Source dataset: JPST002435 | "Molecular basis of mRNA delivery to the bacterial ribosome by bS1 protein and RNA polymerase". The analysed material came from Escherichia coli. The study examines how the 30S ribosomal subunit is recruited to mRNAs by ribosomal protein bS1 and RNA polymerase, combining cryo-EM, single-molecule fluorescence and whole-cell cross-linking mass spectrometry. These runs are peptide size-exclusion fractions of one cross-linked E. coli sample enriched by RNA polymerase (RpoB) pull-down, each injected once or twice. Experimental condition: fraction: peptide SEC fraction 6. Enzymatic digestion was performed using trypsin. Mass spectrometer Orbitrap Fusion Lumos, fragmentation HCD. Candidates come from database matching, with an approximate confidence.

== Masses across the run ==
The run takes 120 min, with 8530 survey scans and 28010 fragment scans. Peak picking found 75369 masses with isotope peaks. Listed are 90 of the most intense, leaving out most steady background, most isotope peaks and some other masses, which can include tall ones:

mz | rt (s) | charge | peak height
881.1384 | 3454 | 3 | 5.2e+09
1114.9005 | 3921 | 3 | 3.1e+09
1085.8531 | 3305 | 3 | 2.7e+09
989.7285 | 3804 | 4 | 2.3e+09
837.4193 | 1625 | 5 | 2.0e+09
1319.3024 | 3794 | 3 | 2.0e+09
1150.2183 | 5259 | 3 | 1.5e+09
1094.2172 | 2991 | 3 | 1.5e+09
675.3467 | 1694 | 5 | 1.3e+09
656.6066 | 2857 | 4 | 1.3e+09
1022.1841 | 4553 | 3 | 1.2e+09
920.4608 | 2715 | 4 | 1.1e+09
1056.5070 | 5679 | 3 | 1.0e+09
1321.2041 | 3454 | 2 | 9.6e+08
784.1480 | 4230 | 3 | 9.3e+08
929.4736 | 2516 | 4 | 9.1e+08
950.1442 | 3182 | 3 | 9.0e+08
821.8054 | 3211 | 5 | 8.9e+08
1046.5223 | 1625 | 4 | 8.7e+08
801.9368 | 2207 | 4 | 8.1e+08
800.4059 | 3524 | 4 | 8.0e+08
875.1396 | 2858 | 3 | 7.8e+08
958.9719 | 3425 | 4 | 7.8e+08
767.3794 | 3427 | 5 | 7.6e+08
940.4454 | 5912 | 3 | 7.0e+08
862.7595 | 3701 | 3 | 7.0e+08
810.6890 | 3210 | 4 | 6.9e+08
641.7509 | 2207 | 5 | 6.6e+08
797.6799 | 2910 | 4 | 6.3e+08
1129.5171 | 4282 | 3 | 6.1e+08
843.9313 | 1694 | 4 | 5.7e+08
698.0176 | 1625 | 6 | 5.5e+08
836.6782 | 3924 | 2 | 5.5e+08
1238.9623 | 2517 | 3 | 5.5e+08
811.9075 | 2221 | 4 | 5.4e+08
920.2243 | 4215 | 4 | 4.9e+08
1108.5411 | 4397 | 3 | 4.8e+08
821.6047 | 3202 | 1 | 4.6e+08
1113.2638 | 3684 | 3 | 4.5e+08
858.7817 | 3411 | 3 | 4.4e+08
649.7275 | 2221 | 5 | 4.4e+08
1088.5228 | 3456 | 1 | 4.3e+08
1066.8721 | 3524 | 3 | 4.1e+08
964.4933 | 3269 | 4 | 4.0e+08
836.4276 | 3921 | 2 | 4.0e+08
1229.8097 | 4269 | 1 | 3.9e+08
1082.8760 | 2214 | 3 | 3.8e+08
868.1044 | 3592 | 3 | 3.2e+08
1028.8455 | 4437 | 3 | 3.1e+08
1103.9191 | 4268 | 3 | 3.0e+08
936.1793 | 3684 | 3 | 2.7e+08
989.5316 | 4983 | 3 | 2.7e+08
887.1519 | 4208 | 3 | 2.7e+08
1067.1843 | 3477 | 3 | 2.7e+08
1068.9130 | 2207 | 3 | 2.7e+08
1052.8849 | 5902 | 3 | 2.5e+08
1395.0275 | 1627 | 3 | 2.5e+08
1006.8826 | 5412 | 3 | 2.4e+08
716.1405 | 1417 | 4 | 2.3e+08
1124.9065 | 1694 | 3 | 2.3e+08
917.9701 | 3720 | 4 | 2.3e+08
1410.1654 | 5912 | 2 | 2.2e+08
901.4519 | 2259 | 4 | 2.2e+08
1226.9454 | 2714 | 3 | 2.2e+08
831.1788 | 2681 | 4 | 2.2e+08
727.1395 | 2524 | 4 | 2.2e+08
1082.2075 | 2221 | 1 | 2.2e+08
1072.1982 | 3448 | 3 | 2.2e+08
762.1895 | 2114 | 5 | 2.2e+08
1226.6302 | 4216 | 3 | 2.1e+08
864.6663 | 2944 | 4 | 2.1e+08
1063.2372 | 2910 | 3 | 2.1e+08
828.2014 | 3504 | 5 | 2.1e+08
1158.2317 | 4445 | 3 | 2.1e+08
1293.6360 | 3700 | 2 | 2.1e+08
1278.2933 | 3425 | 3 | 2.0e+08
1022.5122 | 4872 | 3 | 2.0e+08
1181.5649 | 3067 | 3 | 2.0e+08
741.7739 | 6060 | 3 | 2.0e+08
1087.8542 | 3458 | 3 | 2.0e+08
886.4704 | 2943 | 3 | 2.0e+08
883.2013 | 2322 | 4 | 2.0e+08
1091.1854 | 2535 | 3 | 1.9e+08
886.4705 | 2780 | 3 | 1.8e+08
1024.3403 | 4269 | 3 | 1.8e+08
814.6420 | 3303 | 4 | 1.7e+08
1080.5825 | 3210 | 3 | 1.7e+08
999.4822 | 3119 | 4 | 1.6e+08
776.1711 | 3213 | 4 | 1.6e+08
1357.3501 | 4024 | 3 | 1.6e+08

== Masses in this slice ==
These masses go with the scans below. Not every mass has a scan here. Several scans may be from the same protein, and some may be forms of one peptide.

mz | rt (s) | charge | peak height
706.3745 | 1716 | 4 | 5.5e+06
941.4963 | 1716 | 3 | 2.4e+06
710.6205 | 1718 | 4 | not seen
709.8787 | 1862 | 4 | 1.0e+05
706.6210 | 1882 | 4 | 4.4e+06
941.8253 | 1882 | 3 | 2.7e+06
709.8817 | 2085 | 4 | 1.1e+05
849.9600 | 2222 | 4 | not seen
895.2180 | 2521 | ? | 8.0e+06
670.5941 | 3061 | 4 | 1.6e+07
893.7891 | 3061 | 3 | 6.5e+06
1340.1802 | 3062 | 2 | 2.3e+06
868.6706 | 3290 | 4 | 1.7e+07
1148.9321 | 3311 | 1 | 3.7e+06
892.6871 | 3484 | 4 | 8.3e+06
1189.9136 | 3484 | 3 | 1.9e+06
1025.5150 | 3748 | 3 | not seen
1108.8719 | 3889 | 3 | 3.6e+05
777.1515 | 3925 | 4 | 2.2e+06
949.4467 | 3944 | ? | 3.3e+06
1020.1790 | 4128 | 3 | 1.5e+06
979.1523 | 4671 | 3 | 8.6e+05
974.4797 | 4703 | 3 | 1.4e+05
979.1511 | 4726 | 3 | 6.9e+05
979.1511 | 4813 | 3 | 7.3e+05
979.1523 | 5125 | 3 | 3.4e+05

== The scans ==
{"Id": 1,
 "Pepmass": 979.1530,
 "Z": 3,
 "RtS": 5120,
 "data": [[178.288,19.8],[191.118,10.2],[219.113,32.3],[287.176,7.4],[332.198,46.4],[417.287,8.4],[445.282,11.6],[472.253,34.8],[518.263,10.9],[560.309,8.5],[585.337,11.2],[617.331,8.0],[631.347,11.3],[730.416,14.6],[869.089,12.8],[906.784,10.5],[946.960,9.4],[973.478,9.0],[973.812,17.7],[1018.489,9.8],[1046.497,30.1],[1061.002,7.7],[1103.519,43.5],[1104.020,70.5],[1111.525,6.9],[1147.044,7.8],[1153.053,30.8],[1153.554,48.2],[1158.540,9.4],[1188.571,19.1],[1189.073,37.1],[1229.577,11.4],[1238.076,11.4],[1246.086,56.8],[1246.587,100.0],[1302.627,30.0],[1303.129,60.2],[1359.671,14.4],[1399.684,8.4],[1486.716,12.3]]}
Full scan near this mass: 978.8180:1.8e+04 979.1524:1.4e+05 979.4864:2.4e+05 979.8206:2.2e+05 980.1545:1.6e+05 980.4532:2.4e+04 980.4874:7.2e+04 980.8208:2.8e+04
Fragment annotation:
y4 472.253
y5 +L 585.337
y9 1158.540
y10 +A 1229.577
y12 +GL 1399.684
y13 +S 1486.716
y18 2+ 1046.497
y19 2+ +N 1103.519
y20 2+ +V 1153.053
y21 2+ +A 1188.571
y22 2+ +D 1246.086
y23 2+ +I 1302.627
b2 +FA 219.113
b3 +I 332.198
b4 +I 445.282
b5 +D 560.309
b6 +A 631.347
b7 +V 730.416
a2 191.118
a4 417.287
p-NH3 3+ 973.478
p-NH3 3+ iso1 973.812
y19 2+ iso1 1104.020
y20 2+ iso1 1153.554
y21 2+ iso1 1189.073
y22 2+ iso1 1246.587
y23 2+ iso1 1303.129
Sequences that fit:
1. FAIIDAVNGE[Methyl]EYLSGLAEC[Carbamidomethyl]FHLPEAR (tentative)
2. FAIIDAVNGEE[Methyl]YLSGLAEC[Carbamidomethyl]FHLPEAR (tentative)
Same sequence; the site is what is uncertain.
From: Acetate kinase (ackA, P0A6A5)

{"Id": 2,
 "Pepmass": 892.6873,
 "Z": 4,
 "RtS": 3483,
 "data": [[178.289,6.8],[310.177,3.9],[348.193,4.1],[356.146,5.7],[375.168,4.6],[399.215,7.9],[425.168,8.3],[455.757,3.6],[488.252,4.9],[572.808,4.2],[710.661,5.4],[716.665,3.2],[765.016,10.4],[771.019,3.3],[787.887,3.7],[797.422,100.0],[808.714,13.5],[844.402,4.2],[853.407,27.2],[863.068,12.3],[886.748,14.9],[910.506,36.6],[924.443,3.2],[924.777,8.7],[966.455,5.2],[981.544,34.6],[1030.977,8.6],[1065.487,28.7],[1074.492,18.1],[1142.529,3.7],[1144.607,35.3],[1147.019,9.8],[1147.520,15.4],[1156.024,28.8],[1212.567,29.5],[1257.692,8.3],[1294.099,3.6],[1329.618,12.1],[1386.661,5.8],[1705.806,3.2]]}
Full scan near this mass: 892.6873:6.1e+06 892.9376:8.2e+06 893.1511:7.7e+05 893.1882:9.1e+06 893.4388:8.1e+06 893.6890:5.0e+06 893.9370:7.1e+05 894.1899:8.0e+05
Fragment annotation:
y2 +YK 310.177
y6 797.422
y6 2+ 399.215
y7 +L 910.506
y7 2+ 455.757
y8 +A 981.544
y9 +Y 1144.607
y9 2+ 572.808
y10 +L 1257.692
b14 2+ 787.887
b15 +M 1705.806
b15 2+ 853.407
b17 2+ +PE 966.455
b18 2+ +E 1030.977
b19 2+ +S 1074.492
b19 3+ 716.665
b20 2+ +Y 1156.024
b20 3+ 771.019
b21 2+ +L 1212.567
b21 3+ 808.714
b22 2+ +Y 1294.099
b22 3+ 863.068
b23 2+ +A 1329.618
b23 3+ 886.748
b24 3+ +L 924.443
b15-H2O 2+ 844.402
b19-H2O 2+ 1065.487
b20-H2O 2+ 1147.019
b20-NH3 2+ 1147.520
int. LYA 348.193
int. PEE 356.146
int. PYN 375.168
int. LPYN 488.252
b24 3+ iso1 924.777
Sequences that fit:
1. DKNVAVFDTAFHQTMPEESYLYALPYNLYK (good)
From: Acetate kinase (ackA, P0A6A5)

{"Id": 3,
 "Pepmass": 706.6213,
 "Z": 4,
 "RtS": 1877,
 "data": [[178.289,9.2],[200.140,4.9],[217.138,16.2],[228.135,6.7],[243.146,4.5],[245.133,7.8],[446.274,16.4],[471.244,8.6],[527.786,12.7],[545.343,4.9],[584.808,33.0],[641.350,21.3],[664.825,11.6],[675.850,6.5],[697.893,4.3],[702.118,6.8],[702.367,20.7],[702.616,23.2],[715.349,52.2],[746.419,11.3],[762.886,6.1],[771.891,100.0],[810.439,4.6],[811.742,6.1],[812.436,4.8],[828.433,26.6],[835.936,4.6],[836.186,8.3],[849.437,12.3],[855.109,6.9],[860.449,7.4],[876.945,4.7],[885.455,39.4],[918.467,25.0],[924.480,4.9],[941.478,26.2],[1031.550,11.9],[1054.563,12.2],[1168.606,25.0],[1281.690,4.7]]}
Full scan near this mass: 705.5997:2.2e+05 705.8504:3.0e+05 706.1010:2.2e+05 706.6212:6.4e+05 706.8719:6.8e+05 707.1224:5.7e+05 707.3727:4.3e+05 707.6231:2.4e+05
Fragment annotation:
y4 446.274
y5 +V 545.343
y8 +GGS 746.419
y10 +GN[Deamidated] 918.467
y11 +L 1031.550
y13 2+ +C[Carbamidomethyl]H 664.825
y14 2+ +T 715.349
y15 2+ +I 771.891
y17 2+ +NI 885.455
y24 3+ 860.449
b2 +ML 245.133
b7 812.436
b8 +E 941.478
b8 2+ 471.244
b9 +L 1054.563
b9 2+ 527.786
b10 +N 1168.606
b10 2+ 584.808
b11 +I 1281.690
b11 2+ 641.350
b12 2+ +I 697.893
b14 2+ +TC[Carbamidomethyl] 828.433
y15-H2O 2+ 762.886
y17-NH3 2+ 876.945
a2 217.138
p-H2O 4+ 702.118
p-NH3 4+ 702.367
int. LN-CO 200.140
int. LN 228.135
int. NK 243.146
p-NH3 4+ iso1 702.616
Sequences that fit:
1. MLNKPVEELNIITC[Carbamidomethyl]HLGN[Deamidated]GGSVSAIR (good)
From: Acetate kinase (ackA, P0A6A5)

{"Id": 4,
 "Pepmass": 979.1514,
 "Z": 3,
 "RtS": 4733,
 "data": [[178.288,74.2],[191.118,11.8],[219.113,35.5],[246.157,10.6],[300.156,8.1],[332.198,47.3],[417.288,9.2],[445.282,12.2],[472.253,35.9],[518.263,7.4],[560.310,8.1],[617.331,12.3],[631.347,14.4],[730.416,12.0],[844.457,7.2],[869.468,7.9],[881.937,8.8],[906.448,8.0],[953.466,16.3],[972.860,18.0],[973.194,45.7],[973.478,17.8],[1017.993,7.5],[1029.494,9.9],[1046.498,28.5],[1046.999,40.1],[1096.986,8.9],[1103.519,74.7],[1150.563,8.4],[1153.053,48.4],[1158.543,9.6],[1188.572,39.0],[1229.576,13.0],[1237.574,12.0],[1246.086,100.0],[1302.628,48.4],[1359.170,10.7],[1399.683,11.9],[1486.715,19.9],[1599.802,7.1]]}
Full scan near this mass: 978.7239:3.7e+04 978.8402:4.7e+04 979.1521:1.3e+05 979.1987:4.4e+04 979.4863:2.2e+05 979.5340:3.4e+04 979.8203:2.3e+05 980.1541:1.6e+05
Fragment annotation:
y2 +AR 246.157
y4 +PE 472.253
y7 +FHL 869.468
y8 +C[Carbamidomethyl] 1029.494
y9 +E 1158.543
y10 +A 1229.576
y12 +GL 1399.683
y13 +S 1486.715
y14 +L 1599.802
y15 2+ +Y 881.937
y16 2+ +E[Methyl] 953.466
y17 2+ +E 1017.993
y18 2+ +G 1046.498
y19 2+ +N 1103.519
y20 2+ +V 1153.053
y21 2+ +A 1188.572
y22 2+ +D 1246.086
y23 2+ +I 1302.628
y24 2+ +I 1359.170
y24 3+ 906.448
b2 +FA 219.113
b3 +I 332.198
b4 +I 445.282
b5 +D 560.310
b6 +A 631.347
b7 +V 730.416
b8 +N 844.457
y22-NH3 2+ 1237.574
a2 191.118
a4 417.288
p-NH3 3+ 973.478
int. IDA 300.156
y18 2+ iso1 1046.999
Sequences that fit:
1. FAIIDAVNGEE[Methyl]YLSGLAEC[Carbamidomethyl]FHLPEAR (good)
2. FAIIDAVNGE[Methyl]EYLSGLAEC[Carbamidomethyl]FHLPEAR (speculative)
Same sequence; the site is what is uncertain.
From: Acetate kinase (ackA, P0A6A5)

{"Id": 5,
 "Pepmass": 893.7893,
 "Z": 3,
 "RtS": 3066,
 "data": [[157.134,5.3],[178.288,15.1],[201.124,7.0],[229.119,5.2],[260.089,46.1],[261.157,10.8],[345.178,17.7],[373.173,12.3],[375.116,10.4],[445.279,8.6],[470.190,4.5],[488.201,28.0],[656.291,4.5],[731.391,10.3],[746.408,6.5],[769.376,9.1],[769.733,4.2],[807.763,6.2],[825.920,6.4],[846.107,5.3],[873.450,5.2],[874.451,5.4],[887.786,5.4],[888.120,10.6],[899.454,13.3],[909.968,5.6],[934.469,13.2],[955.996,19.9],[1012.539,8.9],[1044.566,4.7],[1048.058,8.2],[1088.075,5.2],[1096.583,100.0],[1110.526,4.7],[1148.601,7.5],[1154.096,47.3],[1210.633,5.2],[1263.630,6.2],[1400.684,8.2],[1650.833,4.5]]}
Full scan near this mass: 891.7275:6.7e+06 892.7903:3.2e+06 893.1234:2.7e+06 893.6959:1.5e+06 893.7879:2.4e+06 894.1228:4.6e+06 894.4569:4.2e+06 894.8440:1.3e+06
Fragment annotation:
y2 +NK 261.157
y4 +AI 445.279
y7 +SVD 746.408
y9 +GM 934.469
y11 +TL 1148.601
y12 +D 1263.630
y13 +H 1400.684
y15 +HL 1650.833
y15 2+ 825.920
y16 2+ +F 899.454
y17 2+ +I 955.996
y18 2+ +I 1012.539
y19 2+ +A 1048.058
y20 2+ +P 1096.583
y21 2+ +D 1154.096
y22 2+ +I 1210.633
b3 +SGD 260.089
b4 +I 373.173
b5 +D 488.201
b7 +PA 656.291
b8 +I 769.376
b16 2+ 873.450
y20-NH3 2+ 1088.075
b5-H2O 470.190
a4 345.178
p-H2O 3+ 887.786
p-NH3 3+ 888.120
int. DI-CO 201.124
int. DI 229.119
Sequences that fit:
1. SGDIDPAIIFHLHDTLGMSVDAINK (firm)
From: Acetate kinase (ackA, P0A6A5)

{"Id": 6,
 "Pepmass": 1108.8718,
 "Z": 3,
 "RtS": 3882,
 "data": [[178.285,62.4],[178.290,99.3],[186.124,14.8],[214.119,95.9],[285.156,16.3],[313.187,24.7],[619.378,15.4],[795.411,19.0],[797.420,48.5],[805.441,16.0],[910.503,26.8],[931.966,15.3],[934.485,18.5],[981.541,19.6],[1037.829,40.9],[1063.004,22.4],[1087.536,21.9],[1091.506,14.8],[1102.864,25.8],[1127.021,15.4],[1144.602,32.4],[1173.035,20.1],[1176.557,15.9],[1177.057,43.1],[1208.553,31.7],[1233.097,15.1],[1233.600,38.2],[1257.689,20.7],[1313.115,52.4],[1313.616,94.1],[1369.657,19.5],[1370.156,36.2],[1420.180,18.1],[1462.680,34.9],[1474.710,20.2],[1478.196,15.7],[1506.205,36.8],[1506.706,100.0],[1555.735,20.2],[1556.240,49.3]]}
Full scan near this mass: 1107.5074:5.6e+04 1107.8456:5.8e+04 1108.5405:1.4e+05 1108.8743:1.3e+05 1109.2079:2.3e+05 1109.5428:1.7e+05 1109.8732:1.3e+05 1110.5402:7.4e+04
Relative to scan 2, this peptide measures about 243.13 Da lighter. Recurring here: that scan's y6, y7, y8, y9 and y10. Moved by the same mass: that scan's b15 to 1462.680 (b13 here).
Fragment annotation:
y6 797.420
y7 +L 910.503
y8 +A 981.541
y9 +Y 1144.602
y10 +L 1257.689
y15 2+ 931.966
y26 2+ 1556.240
y26 3+ 1037.829
b2 +NV 214.119
b3 +A 285.156
b13 1462.680
b23 2+ 1313.115
a2 186.124
p-H2O 3+ 1102.864
b23 2+ iso1 1313.616
Sequences that fit:
1. NVAVFDTAFHQTMPEESYLYALPYNLYK (good)
From: Acetate kinase (ackA, P0A6A5)

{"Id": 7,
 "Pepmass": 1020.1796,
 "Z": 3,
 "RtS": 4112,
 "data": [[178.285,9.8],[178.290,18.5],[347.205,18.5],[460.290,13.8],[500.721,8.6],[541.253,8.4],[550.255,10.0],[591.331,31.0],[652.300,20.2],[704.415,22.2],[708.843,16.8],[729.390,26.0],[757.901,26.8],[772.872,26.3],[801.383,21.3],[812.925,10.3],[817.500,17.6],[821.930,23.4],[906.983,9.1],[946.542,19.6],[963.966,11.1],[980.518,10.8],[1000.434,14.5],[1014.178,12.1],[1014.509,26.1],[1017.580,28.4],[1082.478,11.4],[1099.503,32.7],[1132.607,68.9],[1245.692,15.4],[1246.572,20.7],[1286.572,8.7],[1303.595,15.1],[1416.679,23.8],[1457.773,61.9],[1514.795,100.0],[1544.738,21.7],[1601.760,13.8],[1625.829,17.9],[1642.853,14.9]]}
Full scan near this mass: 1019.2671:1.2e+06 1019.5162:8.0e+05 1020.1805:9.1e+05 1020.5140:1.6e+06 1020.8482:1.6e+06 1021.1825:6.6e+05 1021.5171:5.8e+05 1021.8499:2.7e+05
Fragment annotation:
y3 +TAR 347.205
y4 +L 460.290
y5 +M 591.331
y6 +I 704.415
y7 +L 817.500
y8 +E 946.542
y9 +A 1017.580
y10 +D 1132.607
y11 +I 1245.692
y13 +PD 1457.773
y13 2+ 729.390
y14 +G 1514.795
y14 2+ 757.901
y15 +Q 1642.853
y15 2+ 821.930
y17 2+ +GL 906.983
y18 2+ +F 980.518
b4 541.253
b8 1000.434
b8 2+ 500.721
b9 +V 1099.503
b9 2+ 550.255
b10 +F 1246.572
b11 +G 1303.595
b11 2+ 652.300
b12 +L 1416.679
b12 2+ 708.843
b13 +Q 1544.738
b13 2+ 772.872
b14 +G 1601.760
b14 2+ 801.383
b17 2+ +PDI 963.966
y15-NH3 1625.829
y15-H2O 2+ 812.925
b9-NH3 1082.478
b11-NH3 1286.572
p-H2O 3+ 1014.178
p-NH3 3+ 1014.509
Sequences that fit:
1. QFHQLGC[Carbamidomethyl]EVFGLQGPDIDAELIMLTAR (firm)
From: Histidine--tRNA ligase (hisS, P60908)

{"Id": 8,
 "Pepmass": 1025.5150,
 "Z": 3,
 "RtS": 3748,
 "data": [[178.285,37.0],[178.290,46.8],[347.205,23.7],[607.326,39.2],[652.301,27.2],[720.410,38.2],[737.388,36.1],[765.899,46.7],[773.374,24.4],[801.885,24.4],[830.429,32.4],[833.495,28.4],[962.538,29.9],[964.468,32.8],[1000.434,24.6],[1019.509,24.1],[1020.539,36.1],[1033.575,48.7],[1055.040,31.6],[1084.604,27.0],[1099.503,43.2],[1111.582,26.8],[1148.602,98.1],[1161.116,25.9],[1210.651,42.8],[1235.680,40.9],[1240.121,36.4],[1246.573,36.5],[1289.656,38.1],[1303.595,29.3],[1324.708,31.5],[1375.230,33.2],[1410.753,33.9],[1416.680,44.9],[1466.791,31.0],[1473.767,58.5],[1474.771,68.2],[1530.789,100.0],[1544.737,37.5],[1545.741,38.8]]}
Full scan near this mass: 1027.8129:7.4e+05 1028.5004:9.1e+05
Against scan 7, this peptide measures about 16.01 Da heavier. Recurring here: scan 7's b8, b9, b10, b11, b11 2+, b12, b13 and y3. Shifted by that mass: that scan's y5 to 607.326, y6 to 720.410, y7 to 833.495, y8 to 962.538, y9 to 1033.575.
Fragment annotation:
y3 +TAR 347.205
y5 +M[Oxidation]L 607.326
y6 +I 720.410
y7 +L 833.495
y8 +E 962.538
y9 +A 1033.575
y10 +D 1148.602
y13 +PDI 1473.767
y13 2+ 737.388
y14 +G 1530.789
y14 2+ 765.899
b8 1000.434
b9 +V 1099.503
b10 +F 1246.573
b11 +G 1303.595
b11 2+ 652.301
b12 +L 1416.680
b13 +Q 1544.737
y10-CH4SO 1084.604
y14-CH4SO 1466.791
p-H2O 3+ 1019.509
y13 iso1 1474.771
b13 iso1 1545.741
Sequences that fit:
1. QFHQLGC[Carbamidomethyl]EVFGLQGPDIDAELIM[Oxidation]LTAR (firm)
From: Histidine--tRNA ligase (hisS, P60908)

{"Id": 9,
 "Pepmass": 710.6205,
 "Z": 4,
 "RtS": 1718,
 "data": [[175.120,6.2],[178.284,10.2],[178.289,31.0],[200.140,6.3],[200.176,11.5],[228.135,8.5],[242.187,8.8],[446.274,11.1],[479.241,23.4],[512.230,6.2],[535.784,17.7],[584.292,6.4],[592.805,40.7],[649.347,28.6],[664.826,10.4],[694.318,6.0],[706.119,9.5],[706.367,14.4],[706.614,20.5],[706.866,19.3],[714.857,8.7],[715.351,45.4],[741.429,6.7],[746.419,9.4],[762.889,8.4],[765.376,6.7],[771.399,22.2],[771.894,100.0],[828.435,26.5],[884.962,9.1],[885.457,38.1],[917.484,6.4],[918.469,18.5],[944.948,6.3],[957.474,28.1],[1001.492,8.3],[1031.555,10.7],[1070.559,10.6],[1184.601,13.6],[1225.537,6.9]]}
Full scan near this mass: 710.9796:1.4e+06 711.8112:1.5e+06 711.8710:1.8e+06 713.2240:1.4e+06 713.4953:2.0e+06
Relative to scan 3, the neutral mass is about 16.00 Da heavier. Shared peaks include that scan's y4, y8, y10, y11, y13 2+, y14 2+, y15 2+ and y17 2+. Moved by the same mass, divided by the ion's charge: that scan's b7 to 828.435, b8 to 957.474, b8 2+ to 479.241, b9 to 1070.559, b9 2+ to 535.784.
Fragment annotation:
y1 +R 175.120
y4 +SAI 446.274
y8 746.419
y10 +GN[Deamidated] 918.469
y11 +L 1031.555
y13 2+ +C[Carbamidomethyl]H 664.826
y14 2+ +T 715.351
y15 2+ +I 771.894
y17 2+ +NI 885.457
b7 828.435
b8 +E 957.474
b8 2+ 479.241
b9 +L 1070.559
b9 2+ 535.784
b10 +N 1184.601
b10 2+ 592.805
b11 2+ +I 649.347
y15-H2O 2+ 762.889
b10-NH3 2+ 584.292
p-H2O 4+ 706.119
p-NH3 4+ 706.367
int. LN-CO 200.140
int. LN 228.135
int. ITC[Carbamidomethyl]H 512.230
p-NH3 4+ iso1 706.614
p-NH3 4+ iso2 706.866
Sequences that fit:
1. M[Oxidation]LNKPVEELNIITC[Carbamidomethyl]HLGN[Deamidated]GGSVSAIR (good)
From: Acetate kinase (ackA, P0A6A5)

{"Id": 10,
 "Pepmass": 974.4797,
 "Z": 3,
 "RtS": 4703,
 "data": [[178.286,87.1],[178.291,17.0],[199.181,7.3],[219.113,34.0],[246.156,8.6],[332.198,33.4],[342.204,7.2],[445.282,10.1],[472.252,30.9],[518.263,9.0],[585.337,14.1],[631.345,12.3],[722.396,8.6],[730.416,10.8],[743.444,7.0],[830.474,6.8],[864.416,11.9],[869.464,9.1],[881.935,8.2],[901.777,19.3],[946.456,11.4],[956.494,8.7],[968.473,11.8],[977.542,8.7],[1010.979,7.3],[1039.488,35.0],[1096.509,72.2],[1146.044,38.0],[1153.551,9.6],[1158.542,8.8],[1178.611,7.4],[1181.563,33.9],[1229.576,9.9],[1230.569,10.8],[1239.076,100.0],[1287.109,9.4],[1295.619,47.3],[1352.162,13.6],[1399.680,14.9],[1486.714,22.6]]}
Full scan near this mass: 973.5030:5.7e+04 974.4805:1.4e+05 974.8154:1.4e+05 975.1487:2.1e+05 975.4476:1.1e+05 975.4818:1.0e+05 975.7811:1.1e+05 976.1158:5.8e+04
Compared with scan 4, the neutral mass is about 14.02 Da lighter. The peaks in common include scan 4's y2, y4, y7, y9, y10, y12, y13 and y15 2+. Shifted by that mass, divided by the ion's charge: that scan's y16 2+ to 946.456, y17 2+ to 1010.979, y18 2+ to 1039.488, y19 2+ to 1096.509, y20 2+ to 1146.044.
Fragment annotation:
y2 +AR 246.156
y4 +PE 472.252
y5 +L 585.337
y6 +H 722.396
y7 +F 869.464
y9 +EC[Carbamidomethyl] 1158.542
y10 +A 1229.576
y12 +GL 1399.680
y13 +S 1486.714
y15 2+ +YL 881.935
y16 2+ +E 946.456
y17 2+ +E 1010.979
y18 2+ +G 1039.488
y19 2+ +N 1096.509
y20 2+ +V 1146.044
y21 2+ +A 1181.563
y22 2+ +D 1239.076
y23 2+ +I 1295.619
y24 2+ +I 1352.162
y24 3+ 901.777
b2 +FA 219.113
b3 +I 332.198
b4 +I 445.282
b6 +DA 631.345
b7 +V 730.416
y22-NH3 2+ 1230.569
y23-NH3 2+ 1287.109
p-H2O 3+ 968.473
int. IID 342.204
Sequences that fit:
1. FAIIDAVNGEEYLSGLAEC[Carbamidomethyl]FHLPEAR (firm)
From: Acetate kinase (ackA, P0A6A5)

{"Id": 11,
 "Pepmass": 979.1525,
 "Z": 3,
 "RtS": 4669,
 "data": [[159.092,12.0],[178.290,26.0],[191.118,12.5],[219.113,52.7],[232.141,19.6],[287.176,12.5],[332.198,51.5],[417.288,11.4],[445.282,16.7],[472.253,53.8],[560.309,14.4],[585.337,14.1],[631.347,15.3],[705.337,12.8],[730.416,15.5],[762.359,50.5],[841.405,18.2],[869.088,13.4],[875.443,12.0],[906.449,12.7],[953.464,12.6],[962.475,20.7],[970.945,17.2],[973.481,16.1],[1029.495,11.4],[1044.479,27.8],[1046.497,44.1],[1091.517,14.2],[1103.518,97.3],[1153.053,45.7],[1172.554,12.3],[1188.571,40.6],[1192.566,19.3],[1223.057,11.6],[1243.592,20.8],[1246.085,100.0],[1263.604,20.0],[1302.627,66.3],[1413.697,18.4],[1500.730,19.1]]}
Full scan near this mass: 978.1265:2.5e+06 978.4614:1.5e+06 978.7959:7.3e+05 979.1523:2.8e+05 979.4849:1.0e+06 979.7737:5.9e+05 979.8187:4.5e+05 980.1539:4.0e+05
Same precursor as scan 4. A modification may sit on another residue here, which would move the fragments between the two sites. The peaks in common include that scan's y16 2+, y18 2+, y19 2+, y20 2+, y21 2+, y22 2+, y23 2+ and y24 3+.
Fragment annotation:
y4 472.253
y5 +L 585.337
y8 +C[Carbamidomethyl]FH 1029.495
y9 +E[Methyl] 1172.554
y10 +A 1243.592
y12 +GL 1413.697
y13 +S 1500.730
y16 2+ +EYL 953.464
y18 2+ +GE 1046.497
y19 2+ +N 1103.518
y20 2+ +V 1153.053
y21 2+ +A 1188.571
y22 2+ +D 1246.085
y23 2+ +I 1302.627
y24 3+ +I 906.449
b2 +FA 219.113
b3 +I 332.198
b4 +I 445.282
b5 +D 560.309
b6 +A 631.347
b7 +V 730.416
a2 191.118
a4 417.288
p-NH3 3+ 973.481
Sequences that fit:
1. FAIIDAVNGEEYLSGLAE[Methyl]C[Carbamidomethyl]FHLPEAR (good)
From: Acetate kinase (ackA, P0A6A5)

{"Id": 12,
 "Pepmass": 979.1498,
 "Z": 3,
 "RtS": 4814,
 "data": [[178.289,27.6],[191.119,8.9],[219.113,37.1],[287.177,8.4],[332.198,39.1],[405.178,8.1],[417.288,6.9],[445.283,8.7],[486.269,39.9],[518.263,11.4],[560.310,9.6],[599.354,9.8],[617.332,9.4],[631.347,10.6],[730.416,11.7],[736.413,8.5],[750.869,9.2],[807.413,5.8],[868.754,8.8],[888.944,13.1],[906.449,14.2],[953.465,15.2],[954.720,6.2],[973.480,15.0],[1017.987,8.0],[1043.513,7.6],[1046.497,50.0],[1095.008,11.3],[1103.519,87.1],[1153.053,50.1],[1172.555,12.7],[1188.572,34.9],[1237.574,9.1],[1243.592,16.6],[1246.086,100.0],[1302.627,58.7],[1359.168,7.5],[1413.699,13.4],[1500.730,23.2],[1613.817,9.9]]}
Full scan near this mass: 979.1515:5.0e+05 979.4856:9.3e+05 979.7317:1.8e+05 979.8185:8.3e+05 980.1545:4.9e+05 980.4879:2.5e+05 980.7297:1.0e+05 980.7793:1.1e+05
Same precursor as scan 4. A modification may sit on another residue here, which would move the fragments between the two sites. Recurring here: scan 4's y18 2+, y19 2+, y20 2+, y21 2+, y22 2+, y23 2+, y24 2+ and y24 3+.
Fragment annotation:
y4 486.269
y5 +L 599.354
y6 +H 736.413
y8 +C[Carbamidomethyl]F 1043.513
y9 +E 1172.555
y10 +A 1243.592
y12 +GL 1413.699
y13 +S 1500.730
y13 2+ 750.869
y14 +L 1613.817
y14 2+ 807.413
y15 2+ +Y 888.944
y16 2+ +E 953.465
y17 2+ +E 1017.987
y18 2+ +G 1046.497
y19 2+ +N 1103.519
y20 2+ +V 1153.053
y21 2+ +A 1188.572
y22 2+ +D 1246.086
y23 2+ +I 1302.627
y23 3+ 868.754
y24 2+ +I 1359.168
y24 3+ 906.449
b2 +FA 219.113
b3 +I 332.198
b4 +I 445.283
b5 +D 560.310
b6 +A 631.347
b7 +V 730.416
y19-NH3 2+ 1095.008
y22-NH3 2+ 1237.574
a2 191.119
a4 417.288
p-NH3 3+ 973.480
Sequences that fit:
1. FAIIDAVNGEEYLSGLAEC[Carbamidomethyl]FHLPE[Methyl]AR (fair)
From: Acetate kinase (ackA, P0A6A5), if the peptide is right

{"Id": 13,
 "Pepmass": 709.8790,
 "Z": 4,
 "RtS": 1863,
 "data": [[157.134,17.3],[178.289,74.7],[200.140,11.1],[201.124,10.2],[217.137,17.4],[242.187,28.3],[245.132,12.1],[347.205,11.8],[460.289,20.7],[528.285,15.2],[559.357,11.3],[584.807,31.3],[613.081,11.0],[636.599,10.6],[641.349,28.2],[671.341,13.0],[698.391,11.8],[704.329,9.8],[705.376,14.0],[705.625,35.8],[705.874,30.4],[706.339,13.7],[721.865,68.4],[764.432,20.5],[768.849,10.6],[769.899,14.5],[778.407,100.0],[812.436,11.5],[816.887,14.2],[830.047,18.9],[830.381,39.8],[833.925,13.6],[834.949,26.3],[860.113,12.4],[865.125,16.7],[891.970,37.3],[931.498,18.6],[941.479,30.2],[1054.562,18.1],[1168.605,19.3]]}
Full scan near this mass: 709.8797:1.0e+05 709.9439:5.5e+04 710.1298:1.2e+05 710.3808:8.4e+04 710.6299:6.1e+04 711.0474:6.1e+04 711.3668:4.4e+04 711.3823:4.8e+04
Fragment annotation:
y4 460.289
y5 +V 559.357
y10 931.498
y13 2+ +C[Carbamidomethyl]HL 671.341
y14 2+ +T 721.865
y15 2+ +I 778.407
y16 2+ +I 834.949
y17 2+ +N 891.970
b2 +ML 245.132
b7 812.436
b8 +E 941.479
b9 +L 1054.562
b10 +N 1168.605
b10 2+ 584.807
b11 2+ +I 641.349
y15-NH3 2+ 769.899
a2 217.137
p-H2O 4+ 705.376
p-NH3 4+ 705.625
p-NH3 4+ iso1 705.874
Sequences that fit:
1. MLNKPVEELNIITC[Carbamidomethyl]HLGNGGSVSAIR[Methyl] (speculative)
From: Acetate kinase (ackA, P0A6A5), if the peptide is right

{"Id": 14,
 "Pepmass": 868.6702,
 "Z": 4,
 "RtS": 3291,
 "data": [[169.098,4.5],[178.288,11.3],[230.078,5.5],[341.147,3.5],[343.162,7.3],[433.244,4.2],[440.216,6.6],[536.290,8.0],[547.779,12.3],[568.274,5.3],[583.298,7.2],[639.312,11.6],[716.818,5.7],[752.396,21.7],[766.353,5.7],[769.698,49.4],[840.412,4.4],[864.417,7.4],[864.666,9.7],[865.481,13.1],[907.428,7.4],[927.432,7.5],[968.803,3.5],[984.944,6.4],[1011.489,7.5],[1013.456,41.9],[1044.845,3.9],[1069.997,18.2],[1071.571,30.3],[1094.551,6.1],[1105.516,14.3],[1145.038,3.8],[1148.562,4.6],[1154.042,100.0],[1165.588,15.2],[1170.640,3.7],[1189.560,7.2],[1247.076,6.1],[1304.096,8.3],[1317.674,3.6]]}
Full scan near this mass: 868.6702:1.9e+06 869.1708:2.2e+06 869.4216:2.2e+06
Fragment annotation:
y15 2+ 927.432
y16 2+ +D 984.944
y17 2+ +G 1013.456
y18 2+ +L 1069.997
y19 2+ +A 1105.516
y20 2+ +P 1154.042
y20 3+ 769.698
y21 2+ +A 1189.560
y22 2+ +D 1247.076
y23 2+ +N 1304.096
y24 3+ +L 907.428
y26 3+ +AL 968.803
y27 3+ +Q 1011.489
b3 +NPE 341.147
b4 +V 440.216
b5 +Q 568.274
b6 +A 639.312
b7 +L 752.396
b8 +L 865.481
b10 +ND 1094.551
b11 +A 1165.588
y20-H2O 2+ 1145.038
b11-NH3 1148.562
p-NH3 4+ 864.417
int. AP 169.098
int. ND 230.078
int. LND 343.162
p-NH3 4+ iso1 864.666
Sequences that fit:
1. NPEVQALLNDAPALGDYLDEESREHFAGLC[Carbamidomethyl]K (good)
From: Histidine--tRNA ligase (hisS, P60908)

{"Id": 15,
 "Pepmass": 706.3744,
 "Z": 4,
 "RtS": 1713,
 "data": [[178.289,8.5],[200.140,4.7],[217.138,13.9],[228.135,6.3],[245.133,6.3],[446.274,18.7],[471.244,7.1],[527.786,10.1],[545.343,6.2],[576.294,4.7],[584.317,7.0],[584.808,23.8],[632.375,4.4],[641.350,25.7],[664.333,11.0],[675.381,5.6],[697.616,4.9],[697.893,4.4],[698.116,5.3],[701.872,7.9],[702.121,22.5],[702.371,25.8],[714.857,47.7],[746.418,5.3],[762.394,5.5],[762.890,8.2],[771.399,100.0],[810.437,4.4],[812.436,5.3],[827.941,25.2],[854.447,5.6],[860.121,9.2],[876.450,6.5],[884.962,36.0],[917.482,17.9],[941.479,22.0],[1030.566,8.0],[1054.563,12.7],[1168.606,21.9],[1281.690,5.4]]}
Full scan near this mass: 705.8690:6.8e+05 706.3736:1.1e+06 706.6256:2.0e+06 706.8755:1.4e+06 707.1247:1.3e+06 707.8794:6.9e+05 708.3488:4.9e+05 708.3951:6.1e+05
Compared with scan 3, this peptide measures about 0.99 Da lighter. Recurring here: scan 3's b10, b10 2+, b11, b11 2+, b12 2+, y4, y5 and y8. Moved by the same mass, divided by the ion's charge: scan 3's y10 to 917.482, y11 to 1030.566, y13 2+ to 664.333, y14 2+ to 714.857, y15 2+ to 771.399.
Fragment annotation:
y4 446.274
y5 +V 545.343
y6 +S 632.375
y8 +GG 746.418
y10 +GN 917.482
y11 +L 1030.566
y13 2+ +C[Carbamidomethyl]H 664.333
y14 2+ +T 714.857
y15 2+ +I 771.399
y16 2+ +I 827.941
y17 2+ +N 884.962
y24 3+ 860.121
b2 +ML 245.133
b7 812.436
b8 +E 941.479
b8 2+ 471.244
b9 +L 1054.563
b9 2+ 527.786
b10 +N 1168.606
b10 2+ 584.808
b11 +I 1281.690
b11 2+ 641.350
b12 2+ +I 697.893
y15-H2O 2+ 762.394
y15-NH3 2+ 762.890
y17-NH3 2+ 876.450
b10-NH3 2+ 576.294
a2 217.138
p-H2O 4+ 701.872
p-NH3 4+ 702.121
int. LN-CO 200.140
int. LN 228.135
p-NH3 4+ iso1 702.371
Sequences that fit:
1. MLNKPVEELNIITC[Carbamidomethyl]HLGNGGSVSAIR (firm)
From: Acetate kinase (ackA, P0A6A5)

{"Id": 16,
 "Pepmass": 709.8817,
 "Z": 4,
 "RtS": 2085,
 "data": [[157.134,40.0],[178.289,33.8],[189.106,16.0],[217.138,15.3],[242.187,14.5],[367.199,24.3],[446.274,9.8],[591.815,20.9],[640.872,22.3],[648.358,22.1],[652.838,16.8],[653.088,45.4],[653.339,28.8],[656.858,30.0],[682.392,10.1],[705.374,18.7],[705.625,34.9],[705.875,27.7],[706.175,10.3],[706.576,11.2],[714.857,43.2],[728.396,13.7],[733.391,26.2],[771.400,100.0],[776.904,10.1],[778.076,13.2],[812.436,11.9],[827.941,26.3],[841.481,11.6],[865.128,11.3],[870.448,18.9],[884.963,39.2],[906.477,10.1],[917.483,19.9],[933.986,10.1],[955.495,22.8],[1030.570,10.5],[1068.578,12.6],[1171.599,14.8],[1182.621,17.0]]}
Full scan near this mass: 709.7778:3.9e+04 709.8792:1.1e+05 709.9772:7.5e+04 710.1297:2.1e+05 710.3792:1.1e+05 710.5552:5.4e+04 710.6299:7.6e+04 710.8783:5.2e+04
Fragment annotation:
y4 446.274
y10 917.483
y11 +L 1030.570
y14 2+ +TC[Carbamidomethyl]H 714.857
y15 2+ +I 771.400
y16 2+ +I 827.941
y17 2+ +N 884.963
b7 812.436
b8 +E[Methyl] 955.495
b9 +L 1068.578
b10 +N 1182.621
b10 2+ 591.815
b11 2+ +I 648.358
a2 217.138
p-H2O 4+ 705.374
p-NH3 4+ 705.625
p-NH3 4+ iso1 705.875
Sequences that fit:
1. MLNKPVEE[Methyl]LNIITC[Carbamidomethyl]HLGNGGSVSAIR (speculative)
From: Acetate kinase (ackA, P0A6A5), if the peptide is right

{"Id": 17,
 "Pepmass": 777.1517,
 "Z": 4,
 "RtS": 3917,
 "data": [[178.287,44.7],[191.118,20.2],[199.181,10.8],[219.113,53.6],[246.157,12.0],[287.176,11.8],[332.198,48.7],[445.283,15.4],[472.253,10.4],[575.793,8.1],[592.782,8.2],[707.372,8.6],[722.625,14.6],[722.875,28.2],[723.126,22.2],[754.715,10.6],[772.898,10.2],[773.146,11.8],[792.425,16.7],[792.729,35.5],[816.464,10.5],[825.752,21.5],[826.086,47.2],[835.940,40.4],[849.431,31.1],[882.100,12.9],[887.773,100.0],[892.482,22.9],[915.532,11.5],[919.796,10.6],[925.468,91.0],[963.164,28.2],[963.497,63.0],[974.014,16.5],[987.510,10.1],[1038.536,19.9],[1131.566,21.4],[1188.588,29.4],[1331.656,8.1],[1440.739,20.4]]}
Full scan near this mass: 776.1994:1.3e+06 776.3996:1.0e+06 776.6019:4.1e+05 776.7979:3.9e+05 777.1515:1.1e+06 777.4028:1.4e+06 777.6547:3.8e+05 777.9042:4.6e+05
Against scan 10, the neutral mass is about 184.16 Da heavier. Shared peaks include that scan's b2, b3 and b4. Shifted by that mass, divided by the ion's charge: that scan's y15 2+ to 974.014 (y17 2+ here), y16 2+ to 1038.536 (y18 2+ here), y18 2+ to 1131.566 (y20 2+ here), y19 2+ to 1188.588 (y21 2+ here), y24 3+ to 963.164 (y26 3+ here).
Fragment annotation:
y12 2+ 707.372
y14 2+ +GL 792.425
y15 2+ +S 835.940
y16 2+ +L 892.482
y17 2+ +Y 974.014
y18 2+ +E 1038.536
y20 2+ +GE 1131.566
y20 3+ 754.715
y21 2+ +N 1188.588
y21 3+ 792.729
y22 3+ +V 825.752
y23 3+ +A 849.431
y24 3+ +D 887.773
y25 3+ +I 925.468
y26 3+ +I 963.164
y26 4+ 722.625
b2 +FA 219.113
b3 +I 332.198
b4 +I 445.283
a2 191.118
p-NH3 4+ 772.898
y26 4+ iso1 722.875
y26 4+ iso2 723.126
p-NH3 4+ iso1 773.146
y22 3+ iso1 826.086
y26 3+ iso1 963.497
Sequences that fit:
1. FAIIDAVNGEEYLSGLAECFHLPEARIK (good)
From: Acetate kinase (ackA, P0A6A5)

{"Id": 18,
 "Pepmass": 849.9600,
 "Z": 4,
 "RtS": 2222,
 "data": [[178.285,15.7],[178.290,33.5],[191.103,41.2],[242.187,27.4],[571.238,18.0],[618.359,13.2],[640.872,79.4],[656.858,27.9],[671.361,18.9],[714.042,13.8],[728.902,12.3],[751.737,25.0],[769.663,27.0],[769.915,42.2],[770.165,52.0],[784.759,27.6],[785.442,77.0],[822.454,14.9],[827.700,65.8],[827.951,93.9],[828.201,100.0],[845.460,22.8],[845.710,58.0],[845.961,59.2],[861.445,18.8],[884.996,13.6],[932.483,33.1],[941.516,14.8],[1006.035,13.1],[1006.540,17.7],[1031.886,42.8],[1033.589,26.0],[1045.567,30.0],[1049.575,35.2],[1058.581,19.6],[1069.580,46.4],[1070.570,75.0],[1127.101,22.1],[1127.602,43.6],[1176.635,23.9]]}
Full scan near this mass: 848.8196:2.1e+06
Fragment annotation:
y2 +TA 191.103
y6 618.359
y8 +QD 861.445
y9 +A 932.483
y10 +I 1045.567
y31 4+ 828.201
b14 2+ 728.902
b15 2+ +I 785.442
b18 2+ +PTN 941.516
b19 2+ +E 1006.035
b20 3+ +E 714.042
b21 2+ +L 1127.101
b21 3+ 751.737
b22 2+ +V 1176.635
b22 3+ 784.759
b23 3+ +I 822.454
b29 3+ 1031.886
b30 3+ +L 1069.580
y11-NH3 1127.602
p-H2O 4+ 845.460
p-NH3 4+ 845.710
int. PTNEE 571.238
p-NH3 4+ iso1 845.961
b19 2+ iso1 1006.540
Sequences that fit:
1. SGFINKEGTRPAVVIPTNEELVIAQDASRLTA (good)
From: Acetate kinase (ackA, P0A6A5)

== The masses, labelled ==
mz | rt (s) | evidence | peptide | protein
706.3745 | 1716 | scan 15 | MLNKPVEELNIITC[Carbamidomethyl]HLGNGGSVSAIR | ackA
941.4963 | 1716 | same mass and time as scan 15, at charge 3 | MLNKPVEELNIITC[Carbamidomethyl]HLGNGGSVSAIR | ackA
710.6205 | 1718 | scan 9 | M[Oxidation]LNKPVEELNIITC[Carbamidomethyl]HLGN[Deamidated]GGSVSAIR | ackA
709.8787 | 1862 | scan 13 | MLNKPVEELNIITC[Carbamidomethyl]HLGNGGSVSAIR[Methyl] (only a guess) | ackA, if the peptide is right
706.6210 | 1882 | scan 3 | MLNKPVEELNIITC[Carbamidomethyl]HLGN[Deamidated]GGSVSAIR | ackA
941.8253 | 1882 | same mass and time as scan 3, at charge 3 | MLNKPVEELNIITC[Carbamidomethyl]HLGN[Deamidated]GGSVSAIR | ackA
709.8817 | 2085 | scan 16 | MLNKPVEE[Methyl]LNIITC[Carbamidomethyl]HLGNGGSVSAIR (only a guess) | ackA, if the peptide is right
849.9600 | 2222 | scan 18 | SGFINKEGTRPAVVIPTNEELVIAQDASRLTA | ackA
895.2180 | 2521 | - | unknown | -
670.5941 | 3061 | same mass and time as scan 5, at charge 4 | SGDIDPAIIFHLHDTLGMSVDAINK | ackA
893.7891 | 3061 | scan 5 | SGDIDPAIIFHLHDTLGMSVDAINK | ackA
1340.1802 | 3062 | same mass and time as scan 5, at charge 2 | SGDIDPAIIFHLHDTLGMSVDAINK | ackA
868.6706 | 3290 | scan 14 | NPEVQALLNDAPALGDYLDEESREHFAGLC[Carbamidomethyl]K | hisS
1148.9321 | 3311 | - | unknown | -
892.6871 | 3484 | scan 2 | DKNVAVFDTAFHQTMPEESYLYALPYNLYK | ackA
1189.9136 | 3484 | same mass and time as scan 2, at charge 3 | DKNVAVFDTAFHQTMPEESYLYALPYNLYK | ackA
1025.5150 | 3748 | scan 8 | QFHQLGC[Carbamidomethyl]EVFGLQGPDIDAELIM[Oxidation]LTAR | hisS
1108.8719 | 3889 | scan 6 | NVAVFDTAFHQTMPEESYLYALPYNLYK | ackA
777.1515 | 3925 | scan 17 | FAIIDAVNGEEYLSGLAECFHLPEARIK | ackA
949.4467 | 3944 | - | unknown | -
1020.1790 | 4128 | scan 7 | QFHQLGC[Carbamidomethyl]EVFGLQGPDIDAELIMLTAR | hisS
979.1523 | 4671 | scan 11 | FAIIDAVNGEEYLSGLAE[Methyl]C[Carbamidomethyl]FHLPEAR | ackA
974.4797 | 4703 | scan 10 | FAIIDAVNGEEYLSGLAEC[Carbamidomethyl]FHLPEAR | ackA
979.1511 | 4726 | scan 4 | FAIIDAVNGEE[Methyl]YLSGLAEC[Carbamidomethyl]FHLPEAR (site uncertain) | ackA
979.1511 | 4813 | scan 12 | FAIIDAVNGEEYLSGLAEC[Carbamidomethyl]FHLPE[Methyl]AR (uncertain) | ackA, if the peptide is right
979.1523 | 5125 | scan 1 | FAIIDAVNGE[Methyl]EYLSGLAEC[Carbamidomethyl]FHLPEAR (site uncertain) | ackA

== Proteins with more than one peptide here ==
- Scans 1, 2, 3, 4, 5, 6, 9, 10, 11, 15, 17 and 18: 7 peptides of Acetate kinase (ackA, P0A6A5). These scans cover residues 18-45, 143-172, 196-221, 244-268 and 369-400 of its 400 residues. Scans 12, 13 and 16 may belong here too.
- Scans 7, 8 and 14: 2 peptides of Histidine--tRNA ligase (hisS, P60908). These scans cover residues 124-150 and 212-242 of its 424 residues.